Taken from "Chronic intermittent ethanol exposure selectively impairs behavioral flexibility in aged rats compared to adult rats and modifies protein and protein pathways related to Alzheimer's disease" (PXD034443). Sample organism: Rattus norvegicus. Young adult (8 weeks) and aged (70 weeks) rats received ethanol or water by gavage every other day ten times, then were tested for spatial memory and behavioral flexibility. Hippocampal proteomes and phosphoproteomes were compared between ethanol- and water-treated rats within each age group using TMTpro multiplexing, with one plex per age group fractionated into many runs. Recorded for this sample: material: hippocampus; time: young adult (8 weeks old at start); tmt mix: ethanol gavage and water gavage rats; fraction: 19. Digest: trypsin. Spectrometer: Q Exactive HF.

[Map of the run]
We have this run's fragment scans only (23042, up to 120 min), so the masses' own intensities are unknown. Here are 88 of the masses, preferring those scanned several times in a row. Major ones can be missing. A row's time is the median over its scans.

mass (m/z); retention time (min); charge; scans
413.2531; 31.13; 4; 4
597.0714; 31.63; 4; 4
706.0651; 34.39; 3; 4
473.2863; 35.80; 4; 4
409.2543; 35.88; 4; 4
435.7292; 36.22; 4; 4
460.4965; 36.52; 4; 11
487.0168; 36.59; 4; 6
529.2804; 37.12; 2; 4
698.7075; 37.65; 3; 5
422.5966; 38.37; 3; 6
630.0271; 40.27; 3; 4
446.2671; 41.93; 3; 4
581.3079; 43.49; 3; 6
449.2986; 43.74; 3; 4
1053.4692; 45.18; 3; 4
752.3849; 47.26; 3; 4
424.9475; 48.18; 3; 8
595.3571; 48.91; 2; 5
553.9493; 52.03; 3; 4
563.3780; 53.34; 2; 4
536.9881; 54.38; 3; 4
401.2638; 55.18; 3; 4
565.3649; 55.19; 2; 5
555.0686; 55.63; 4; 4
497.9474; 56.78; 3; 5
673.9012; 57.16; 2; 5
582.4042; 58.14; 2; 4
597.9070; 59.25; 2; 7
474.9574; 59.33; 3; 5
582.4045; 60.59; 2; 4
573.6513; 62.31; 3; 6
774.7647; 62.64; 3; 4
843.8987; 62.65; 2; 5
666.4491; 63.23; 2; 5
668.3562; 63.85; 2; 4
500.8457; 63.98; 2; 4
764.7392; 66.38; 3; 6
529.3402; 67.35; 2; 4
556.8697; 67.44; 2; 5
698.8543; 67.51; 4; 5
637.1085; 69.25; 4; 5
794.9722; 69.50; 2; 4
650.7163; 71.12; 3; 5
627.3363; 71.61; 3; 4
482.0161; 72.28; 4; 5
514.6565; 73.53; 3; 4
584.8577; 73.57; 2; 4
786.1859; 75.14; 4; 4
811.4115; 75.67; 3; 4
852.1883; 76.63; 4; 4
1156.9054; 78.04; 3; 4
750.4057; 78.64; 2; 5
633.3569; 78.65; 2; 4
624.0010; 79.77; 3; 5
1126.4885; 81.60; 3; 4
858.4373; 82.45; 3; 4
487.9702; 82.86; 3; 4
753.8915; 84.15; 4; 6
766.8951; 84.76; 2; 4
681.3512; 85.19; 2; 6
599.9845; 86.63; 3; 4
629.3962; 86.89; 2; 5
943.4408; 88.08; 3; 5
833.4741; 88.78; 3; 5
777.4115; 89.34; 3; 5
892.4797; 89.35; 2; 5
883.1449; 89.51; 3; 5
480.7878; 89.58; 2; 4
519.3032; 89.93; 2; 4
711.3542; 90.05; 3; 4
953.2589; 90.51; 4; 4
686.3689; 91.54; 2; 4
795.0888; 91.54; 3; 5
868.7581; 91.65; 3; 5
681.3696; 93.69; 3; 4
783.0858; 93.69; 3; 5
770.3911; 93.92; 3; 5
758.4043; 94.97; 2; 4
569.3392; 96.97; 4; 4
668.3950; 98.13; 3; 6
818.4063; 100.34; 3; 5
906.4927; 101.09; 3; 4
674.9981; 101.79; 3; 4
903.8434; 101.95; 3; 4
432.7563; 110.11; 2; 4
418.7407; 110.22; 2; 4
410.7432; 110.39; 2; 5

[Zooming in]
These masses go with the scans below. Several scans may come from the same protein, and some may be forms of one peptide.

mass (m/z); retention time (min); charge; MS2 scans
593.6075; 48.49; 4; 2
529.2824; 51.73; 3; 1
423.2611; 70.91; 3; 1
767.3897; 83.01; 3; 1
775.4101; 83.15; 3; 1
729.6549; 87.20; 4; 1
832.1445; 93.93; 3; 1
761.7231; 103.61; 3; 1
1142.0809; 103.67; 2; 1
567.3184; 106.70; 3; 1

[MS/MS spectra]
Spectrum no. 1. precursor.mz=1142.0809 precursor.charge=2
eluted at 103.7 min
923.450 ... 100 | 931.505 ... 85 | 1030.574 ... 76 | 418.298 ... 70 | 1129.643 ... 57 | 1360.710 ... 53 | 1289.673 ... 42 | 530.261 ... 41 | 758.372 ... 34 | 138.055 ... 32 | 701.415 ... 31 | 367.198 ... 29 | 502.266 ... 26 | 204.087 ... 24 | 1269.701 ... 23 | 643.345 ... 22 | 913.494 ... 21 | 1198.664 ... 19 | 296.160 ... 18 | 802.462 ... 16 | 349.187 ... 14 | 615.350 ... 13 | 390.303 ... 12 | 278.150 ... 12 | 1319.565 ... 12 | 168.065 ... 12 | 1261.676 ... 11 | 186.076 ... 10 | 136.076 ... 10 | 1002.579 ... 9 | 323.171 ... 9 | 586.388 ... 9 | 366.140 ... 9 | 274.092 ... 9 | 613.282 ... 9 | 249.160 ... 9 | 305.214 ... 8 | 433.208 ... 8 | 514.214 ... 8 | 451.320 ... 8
Proposed peptide: (+304.21)-LPADTEVVC(+57.02)APPTAYIDF [99%]
From: Triosephosphate isomerase (Tpi1, P48500)
Annotated peaks: Y immonium at 136.076 | int. PPT-H2O at 278.150 | int. PPT at 296.160 | whole tag at 305.214 | int. APPT at 367.198 | a1 at 390.303 | b1 at 418.298 | int. PTAY at 433.208 | int. PADTE at 514.214 | int. PPTAY at 530.261 | b3 at 586.388 | int. PADTEV at 613.282 | int. PPTAYI at 643.345 | b4 at 701.415 | b5 at 802.462 | b6-H2O at 913.494 | y8 at 923.450 | b6 at 931.505 | a7 at 1002.579 | b7 at 1030.574 | b8 at 1129.643 | a9 at 1261.676 | b9 at 1289.673 | b10 at 1360.710

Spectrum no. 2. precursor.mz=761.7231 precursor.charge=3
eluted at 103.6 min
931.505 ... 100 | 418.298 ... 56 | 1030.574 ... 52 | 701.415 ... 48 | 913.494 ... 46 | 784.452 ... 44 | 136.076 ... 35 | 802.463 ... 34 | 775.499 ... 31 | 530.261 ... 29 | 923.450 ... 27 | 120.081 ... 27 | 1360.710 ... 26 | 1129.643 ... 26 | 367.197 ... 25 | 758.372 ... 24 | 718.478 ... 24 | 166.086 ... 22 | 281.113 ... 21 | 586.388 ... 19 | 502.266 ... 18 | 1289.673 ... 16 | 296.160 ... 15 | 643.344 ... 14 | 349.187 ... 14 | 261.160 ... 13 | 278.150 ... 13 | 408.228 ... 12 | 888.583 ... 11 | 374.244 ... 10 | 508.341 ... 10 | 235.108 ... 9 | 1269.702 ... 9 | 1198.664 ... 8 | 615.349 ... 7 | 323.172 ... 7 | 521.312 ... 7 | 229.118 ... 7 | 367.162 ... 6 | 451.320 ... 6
Same neutral mass as scan 1, in a different charge state and at about the same time. Recurring here: scan 1's b4, b5, b6, b7, b8, b9, b10 and y8.
Proposed peptide: (+304.21)-LPADTEVVC(+57.02)APPTAYIDF [99%]
From: Triosephosphate isomerase (Tpi1, P48500)
Annotated peaks: F immonium at 120.081 | Y immonium at 136.076 | y1 at 166.086 | int. EV at 229.118 | int. AY at 235.108 | int. PPT-H2O at 278.150 | y2 at 281.113 | int. PPT at 296.160 | int. APPT at 367.197 | b1 at 418.298 | int. PPTAY at 530.261 | b3 at 586.388 | int. PPTAYI at 643.344 | b4 at 701.415 | b5-H2O at 784.452 | b5 at 802.463 | b6-H2O at 913.494 | y8 at 923.450 | b6 at 931.505 | b7 at 1030.574 | b8 at 1129.643 | b9 at 1289.673 | b10 at 1360.710

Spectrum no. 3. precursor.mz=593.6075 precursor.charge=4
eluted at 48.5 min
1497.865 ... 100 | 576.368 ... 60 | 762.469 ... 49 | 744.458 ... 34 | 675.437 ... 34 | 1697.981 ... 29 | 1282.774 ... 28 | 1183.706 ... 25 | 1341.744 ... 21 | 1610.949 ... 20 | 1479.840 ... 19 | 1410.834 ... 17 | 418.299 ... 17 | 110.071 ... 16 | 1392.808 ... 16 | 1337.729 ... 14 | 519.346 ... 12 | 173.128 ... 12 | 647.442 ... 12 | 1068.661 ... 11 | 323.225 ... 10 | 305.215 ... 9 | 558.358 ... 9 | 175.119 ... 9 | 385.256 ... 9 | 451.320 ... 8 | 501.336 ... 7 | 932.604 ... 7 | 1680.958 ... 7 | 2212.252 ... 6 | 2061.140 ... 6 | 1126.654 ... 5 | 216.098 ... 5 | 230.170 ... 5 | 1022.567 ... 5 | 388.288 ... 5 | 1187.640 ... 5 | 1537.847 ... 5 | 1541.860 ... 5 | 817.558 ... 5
Proposed peptide: (+304.21)-LTGVSISQVNHNK(+304.21)PLR [99%]
From: Flotillin-1 (Flot1, Q9Z1E1)
Annotated peaks: H immonium at 110.071 | y1 at 175.119 | int. SQ at 216.098 | whole tag at 305.215 | y3 at 385.256 | b1 at 418.299 | b2-H2O at 501.336 | b2 at 519.346 | b3-H2O at 558.358 | b3 at 576.368 | a4 at 647.442 | b4 at 675.437 | b5-H2O at 744.458 | b5 at 762.469 | y4 at 817.558 | y6 at 1068.661 | y9-NH3 at 1392.808 | y10-NH3 at 1479.840

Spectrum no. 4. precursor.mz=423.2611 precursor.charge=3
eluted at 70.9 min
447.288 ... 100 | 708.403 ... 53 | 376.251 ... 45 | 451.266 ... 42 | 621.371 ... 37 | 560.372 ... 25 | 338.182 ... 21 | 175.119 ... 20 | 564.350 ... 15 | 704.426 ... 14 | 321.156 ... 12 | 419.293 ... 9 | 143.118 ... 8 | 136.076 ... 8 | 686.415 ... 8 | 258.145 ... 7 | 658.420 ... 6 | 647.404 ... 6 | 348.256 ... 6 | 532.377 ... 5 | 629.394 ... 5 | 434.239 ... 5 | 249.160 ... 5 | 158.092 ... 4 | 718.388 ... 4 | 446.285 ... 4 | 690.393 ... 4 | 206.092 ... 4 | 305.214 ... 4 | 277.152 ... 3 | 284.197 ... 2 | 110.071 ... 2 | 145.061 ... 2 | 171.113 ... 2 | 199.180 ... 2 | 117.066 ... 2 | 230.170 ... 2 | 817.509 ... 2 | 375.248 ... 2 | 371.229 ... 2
Proposed peptide: (+304.21)-AALSGLLYR [99%]
From: Trifunctional enzyme subunit beta, mitochondrial (Hadhb, Q60587)
Annotated peaks: int. SG-CO at 117.066 | Y immonium at 136.076 | int. GL-CO at 143.118 | int. SG at 145.061 | y1-NH3 at 158.092 | int. GL at 171.113 | y1 at 175.119 | int. LY-CO at 249.160 | int. LSG at 258.145 | int. LY at 277.152 | int. GLL at 284.197 | whole tag at 305.214 | y2-NH3 at 321.156 | y2 at 338.182 | a1 at 348.256 | int. LSGL at 371.229 | b1 at 376.251 | a2 at 419.293 | y3-NH3 at 434.239 | b2 at 447.288 | y3 at 451.266 | a3 at 532.377 | b3 at 560.372 | y4 at 564.350 | y5 at 621.371 | b4-H2O at 629.394 | b4 at 647.404 | b5-H2O at 686.415 | y6-H2O at 690.393 | b5 at 704.426 | y6 at 708.403 | b6 at 817.509

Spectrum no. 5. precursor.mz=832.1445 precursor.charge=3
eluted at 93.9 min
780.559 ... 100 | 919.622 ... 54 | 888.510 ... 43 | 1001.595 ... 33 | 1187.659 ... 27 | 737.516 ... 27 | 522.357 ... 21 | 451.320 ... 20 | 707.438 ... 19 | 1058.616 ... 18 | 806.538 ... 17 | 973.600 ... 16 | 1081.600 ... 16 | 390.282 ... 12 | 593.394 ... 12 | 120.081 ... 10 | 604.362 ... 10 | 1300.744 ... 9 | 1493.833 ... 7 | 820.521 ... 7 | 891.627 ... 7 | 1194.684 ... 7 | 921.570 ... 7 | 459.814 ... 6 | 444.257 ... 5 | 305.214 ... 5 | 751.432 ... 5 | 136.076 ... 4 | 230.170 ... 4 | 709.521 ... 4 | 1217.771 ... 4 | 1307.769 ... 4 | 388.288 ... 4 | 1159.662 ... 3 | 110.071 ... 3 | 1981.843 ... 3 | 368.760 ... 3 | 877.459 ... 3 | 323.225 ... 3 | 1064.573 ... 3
Proposed peptide: (+304.21)-K(+304.21)C(+47.98)LGELIC(+57.02)TLNAAK(+304.21) [90%]
From: Triosephosphate isomerase (Tpi1, P48500)
Annotated peaks: whole tag at 305.214 | y1 at 451.320 | y2 at 522.357 | y3 at 593.394 | y4 at 707.438 | a1 at 709.521 | b1 at 737.516 | y5 at 820.521 | b2 at 888.510 | y6 at 921.570 | a3 at 973.600 | b3 at 1001.595 | b4 at 1058.616 | y7-NH3 at 1064.573 | y7 at 1081.600 | a5 at 1159.662 | b5 at 1187.659 | y8 at 1194.684 | b6 at 1300.744 | y9 at 1307.769 | y11 at 1493.833

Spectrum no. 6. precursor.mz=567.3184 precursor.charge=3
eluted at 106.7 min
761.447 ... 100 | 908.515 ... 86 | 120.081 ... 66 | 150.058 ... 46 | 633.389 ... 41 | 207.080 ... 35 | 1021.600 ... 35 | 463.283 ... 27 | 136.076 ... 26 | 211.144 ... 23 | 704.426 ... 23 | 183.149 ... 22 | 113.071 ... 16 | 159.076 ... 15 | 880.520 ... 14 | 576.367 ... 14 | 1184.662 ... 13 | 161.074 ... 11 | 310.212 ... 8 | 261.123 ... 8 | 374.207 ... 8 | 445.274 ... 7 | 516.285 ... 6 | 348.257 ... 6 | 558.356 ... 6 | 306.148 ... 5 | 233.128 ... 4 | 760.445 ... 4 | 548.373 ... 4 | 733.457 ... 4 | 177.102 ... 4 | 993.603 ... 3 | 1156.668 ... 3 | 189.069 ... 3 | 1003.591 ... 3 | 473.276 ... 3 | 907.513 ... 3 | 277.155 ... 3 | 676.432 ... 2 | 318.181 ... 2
Proposed peptide: (+304.21)-ASIGAGFIYPLVGM [99%]
From: Monofunctional C1-tetrahydrofolate synthase, mitochondrial (Mthfd1l, B2GUZ3)
Annotated peaks: F immonium at 120.081 | Y immonium at 136.076 | y1 at 150.058 | int. PL-CO at 183.149 | y2-H2O at 189.069 | y2 at 207.080 | int. PL at 211.144 | int. YP-CO at 233.128 | int. YP at 261.123 | int. IY at 277.155 | y3 at 306.148 | int. PLV at 310.212 | int. GFI at 318.181 | a1 at 348.257 | int. IYP at 374.207 | b2-H2O at 445.274 | b2 at 463.283 | int. YPLV at 473.276 | y5 at 516.285 | a3 at 548.373 | b3-H2O at 558.356 | b3 at 576.367 | b4 at 633.389 | a5 at 676.432 | b5 at 704.426 | a6 at 733.457 | b6 at 761.447 | a7 at 880.520 | b7 at 908.515 | a8 at 993.603 | b8-H2O at 1003.591 | b8 at 1021.600 | a9 at 1156.668 | b9 at 1184.662

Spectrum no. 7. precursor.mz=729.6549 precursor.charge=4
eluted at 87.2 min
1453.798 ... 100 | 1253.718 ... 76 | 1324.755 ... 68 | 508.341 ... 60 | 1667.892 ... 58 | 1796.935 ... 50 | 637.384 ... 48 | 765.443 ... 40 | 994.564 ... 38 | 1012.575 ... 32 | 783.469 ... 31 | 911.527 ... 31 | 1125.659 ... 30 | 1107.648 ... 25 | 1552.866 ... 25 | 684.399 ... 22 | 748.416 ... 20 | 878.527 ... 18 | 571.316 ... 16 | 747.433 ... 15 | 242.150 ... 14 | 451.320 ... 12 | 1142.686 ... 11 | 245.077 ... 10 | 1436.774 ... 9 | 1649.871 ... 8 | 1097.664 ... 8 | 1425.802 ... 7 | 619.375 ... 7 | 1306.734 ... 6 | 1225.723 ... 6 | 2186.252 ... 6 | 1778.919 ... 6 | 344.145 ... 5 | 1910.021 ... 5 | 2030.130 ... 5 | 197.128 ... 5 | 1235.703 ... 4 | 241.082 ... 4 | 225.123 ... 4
Proposed peptide: (+304.21)-EHLVQTLQAEVDELQIQEGK(+304.21) [99%]
From: Golgin A3 (Golga3, D3ZLD5)
Annotated peaks: int. LQ at 242.150 | int. DE at 245.077 | int. EVD at 344.145 | y1 at 451.320 | y2 at 508.341 | b2 at 571.316 | y3-H2O at 619.375 | y3 at 637.384 | b3 at 684.399 | y4-H2O at 747.433 | y4-NH3 at 748.416 | y4 at 765.443 | b4 at 783.469 | y5 at 878.527 | b5 at 911.527 | b6-H2O at 994.564 | b6 at 1012.575 | a7 at 1097.664 | b7-H2O at 1107.648 | b7 at 1125.659 | a8 at 1225.723 | b8-H2O at 1235.703 | b8 at 1253.718 | b9-H2O at 1306.734 | b9 at 1324.755 | a10 at 1425.802 | b10-NH3 at 1436.774 | b10 at 1453.798 | b11 at 1552.866 | b12-H2O at 1649.871 | b12 at 1667.892 | b13-H2O at 1778.919 | b13 at 1796.935 | b14 at 1910.021

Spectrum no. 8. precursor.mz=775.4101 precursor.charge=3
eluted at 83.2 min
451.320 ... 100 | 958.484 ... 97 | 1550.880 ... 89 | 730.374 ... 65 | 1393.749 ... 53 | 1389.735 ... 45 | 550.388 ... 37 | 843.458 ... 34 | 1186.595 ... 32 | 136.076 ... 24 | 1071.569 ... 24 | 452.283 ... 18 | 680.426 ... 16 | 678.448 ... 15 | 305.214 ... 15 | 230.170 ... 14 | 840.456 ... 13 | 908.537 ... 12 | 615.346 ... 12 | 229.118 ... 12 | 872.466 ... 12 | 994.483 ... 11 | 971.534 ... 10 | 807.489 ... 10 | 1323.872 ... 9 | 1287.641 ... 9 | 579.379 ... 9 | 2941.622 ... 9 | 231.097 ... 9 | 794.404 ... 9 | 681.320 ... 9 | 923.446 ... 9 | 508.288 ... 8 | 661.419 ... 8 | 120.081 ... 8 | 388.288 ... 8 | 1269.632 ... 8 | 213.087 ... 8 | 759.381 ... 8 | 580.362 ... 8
Proposed peptide: (+304.21)-FYDIDLDTETEQVK(+304.21) [99%]
From: Monofunctional C1-tetrahydrofolate synthase, mitochondrial (Mthfd1l, B2GUZ3)
Annotated peaks: F immonium at 120.081 | Y immonium at 136.076 | int. TE-H2O at 213.087 | int. DI at 229.118 | int. TE at 231.097 | whole tag at 305.214 | y1 at 451.320 | b1 at 452.283 | y2 at 550.388 | b2 at 615.346 | y3-NH3 at 661.419 | y3 at 678.448 | b3 at 730.374 | y4 at 807.489 | b4 at 843.458 | y5 at 908.537 | b5 at 958.484 | b6 at 1071.569 | b7 at 1186.595 | b8-H2O at 1269.632 | b8 at 1287.641

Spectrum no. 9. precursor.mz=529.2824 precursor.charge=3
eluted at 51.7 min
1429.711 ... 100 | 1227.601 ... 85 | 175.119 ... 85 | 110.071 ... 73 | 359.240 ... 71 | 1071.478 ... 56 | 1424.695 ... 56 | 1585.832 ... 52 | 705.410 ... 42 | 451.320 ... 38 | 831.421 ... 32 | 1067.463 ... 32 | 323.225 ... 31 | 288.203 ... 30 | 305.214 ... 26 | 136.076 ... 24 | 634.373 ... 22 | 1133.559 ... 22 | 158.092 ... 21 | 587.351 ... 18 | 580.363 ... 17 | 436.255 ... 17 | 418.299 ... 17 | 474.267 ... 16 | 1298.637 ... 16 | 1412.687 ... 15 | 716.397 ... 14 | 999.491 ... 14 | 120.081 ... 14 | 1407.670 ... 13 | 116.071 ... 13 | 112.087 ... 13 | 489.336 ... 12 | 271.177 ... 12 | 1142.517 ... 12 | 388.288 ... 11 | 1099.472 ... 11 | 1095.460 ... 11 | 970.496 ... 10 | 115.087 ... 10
Proposed peptide: (+304.21)-MYRDELDALR [99%]
From: Coiled coil domain containing 88A (Ccdc88a, A0ABK0LW68)
Annotated peaks: R-NH3 immonium at 112.087 | Y immonium at 136.076 | y1-NH3 at 158.092 | y1 at 175.119 | y2-NH3 at 271.177 | y2 at 288.203 | whole tag at 305.214 | y3 at 359.240 | b1 at 436.255 | y4 at 474.267 | y5 at 587.351 | y6 at 716.397 | y7 at 831.421 | y8-NH3 at 970.496 | b5 at 999.491 | y9-NH3 at 1133.559 | b7 at 1227.601 | b8 at 1298.637 | precursor at 1585.832

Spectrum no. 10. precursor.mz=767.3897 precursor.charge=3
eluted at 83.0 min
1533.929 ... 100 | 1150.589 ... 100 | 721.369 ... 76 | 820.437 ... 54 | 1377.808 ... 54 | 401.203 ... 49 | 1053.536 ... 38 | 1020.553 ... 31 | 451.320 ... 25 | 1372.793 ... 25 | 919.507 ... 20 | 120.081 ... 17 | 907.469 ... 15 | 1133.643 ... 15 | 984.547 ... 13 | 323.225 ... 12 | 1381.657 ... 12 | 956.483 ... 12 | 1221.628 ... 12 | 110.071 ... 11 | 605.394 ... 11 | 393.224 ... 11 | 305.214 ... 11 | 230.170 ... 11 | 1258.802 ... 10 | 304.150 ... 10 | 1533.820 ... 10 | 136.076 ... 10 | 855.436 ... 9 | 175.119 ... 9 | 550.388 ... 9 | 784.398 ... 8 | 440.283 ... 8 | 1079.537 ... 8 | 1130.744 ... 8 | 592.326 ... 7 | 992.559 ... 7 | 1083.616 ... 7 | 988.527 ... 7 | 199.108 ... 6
Proposed peptide: (+304.21)-ADTEVVC(+57.02)APPTAYIDFAR [99%]
From: Triosephosphate isomerase (Tpi1, P48500)
Annotated peaks: F immonium at 120.081 | Y immonium at 136.076 | y1 at 175.119 | int. PT at 199.108 | whole tag at 305.214 | y3 at 393.224 | b3 at 592.326 | b4 at 721.369 | y6 at 784.398 | b5 at 820.437 | y7 at 855.436 | b6 at 919.507 | y8 at 956.483 | y9 at 1053.536 | b7 at 1079.537 | precursor++ at 1150.589 | y11 at 1221.628 | y12 at 1381.657

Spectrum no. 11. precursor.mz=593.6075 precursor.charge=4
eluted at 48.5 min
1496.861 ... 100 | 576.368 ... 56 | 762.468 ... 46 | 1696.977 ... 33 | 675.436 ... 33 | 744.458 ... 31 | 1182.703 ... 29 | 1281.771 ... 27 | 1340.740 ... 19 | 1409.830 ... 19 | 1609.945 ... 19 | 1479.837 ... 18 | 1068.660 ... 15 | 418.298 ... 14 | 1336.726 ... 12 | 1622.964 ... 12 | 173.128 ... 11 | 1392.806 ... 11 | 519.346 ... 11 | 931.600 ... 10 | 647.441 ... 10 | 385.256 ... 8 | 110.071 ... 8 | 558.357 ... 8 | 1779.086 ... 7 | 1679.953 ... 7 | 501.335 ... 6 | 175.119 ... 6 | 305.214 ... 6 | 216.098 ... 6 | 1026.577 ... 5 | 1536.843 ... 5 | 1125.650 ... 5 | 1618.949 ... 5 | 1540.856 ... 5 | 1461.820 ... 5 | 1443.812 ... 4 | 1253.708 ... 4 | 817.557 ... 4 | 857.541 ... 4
The same precursor as scan 3 and at about the same time. Shared peaks include that scan's b2, b3, b4, b5, y1, y3, y4 and y6.
Proposed peptide: (+304.21)-LTGVSISQVNHNK(+304.21)PLR [99%]
From: Flotillin-1 (Flot1, Q9Z1E1)
Annotated peaks: H immonium at 110.071 | y1 at 175.119 | int. SQ at 216.098 | whole tag at 305.214 | y3 at 385.256 | b1 at 418.298 | b2-H2O at 501.335 | b2 at 519.346 | b3-H2O at 558.357 | b3 at 576.368 | a4 at 647.441 | b4 at 675.436 | b5-H2O at 744.458 | b5 at 762.468 | y4 at 817.557 | b6-H2O at 857.541 | y5 at 931.600 | y6 at 1068.660 | y7 at 1182.703 | y8 at 1281.771 | y9-NH3 at 1392.806 | y9 at 1409.830 | y10-NH3 at 1479.837 | y10 at 1496.861 | b12-H2O at 1536.843 | y11 at 1609.945 | y12-NH3 at 1679.953 | y12 at 1696.977

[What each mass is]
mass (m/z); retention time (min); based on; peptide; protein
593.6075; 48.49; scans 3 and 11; (+304.21)-LTGVSISQVNHNK(+304.21)PLR; Flot1
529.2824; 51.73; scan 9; (+304.21)-MYRDELDALR; Ccdc88a
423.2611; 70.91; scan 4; (+304.21)-AALSGLLYR; Hadhb
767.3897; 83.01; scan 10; (+304.21)-ADTEVVC(+57.02)APPTAYIDFAR; Tpi1
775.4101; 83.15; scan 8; (+304.21)-FYDIDLDTETEQVK(+304.21); Mthfd1l
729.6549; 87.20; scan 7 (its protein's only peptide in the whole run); (+304.21)-EHLVQTLQAEVDELQIQEGK(+304.21); Golga3 (rests on one peptide)
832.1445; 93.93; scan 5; (+304.21)-K(+304.21)C(+47.98)LGELIC(+57.02)TLNAAK(+304.21); Tpi1
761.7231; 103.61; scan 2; (+304.21)-LPADTEVVC(+57.02)APPTAYIDF; Tpi1
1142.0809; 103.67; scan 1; (+304.21)-LPADTEVVC(+57.02)APPTAYIDF; Tpi1
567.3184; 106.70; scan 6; (+304.21)-ASIGAGFIYPLVGM; Mthfd1l

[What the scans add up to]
- Scans 1, 2, 5 and 10: 3 peptides of Triosephosphate isomerase (Tpi1, P48500). These scans cover residues 20-53 of its 249 residues.
- Scans 6 and 8: 2 peptides of Monofunctional C1-tetrahydrofolate synthase, mitochondrial (Mthfd1l, B2GUZ3). These scans cover residues 935-948 and 961-974 of its 977 residues.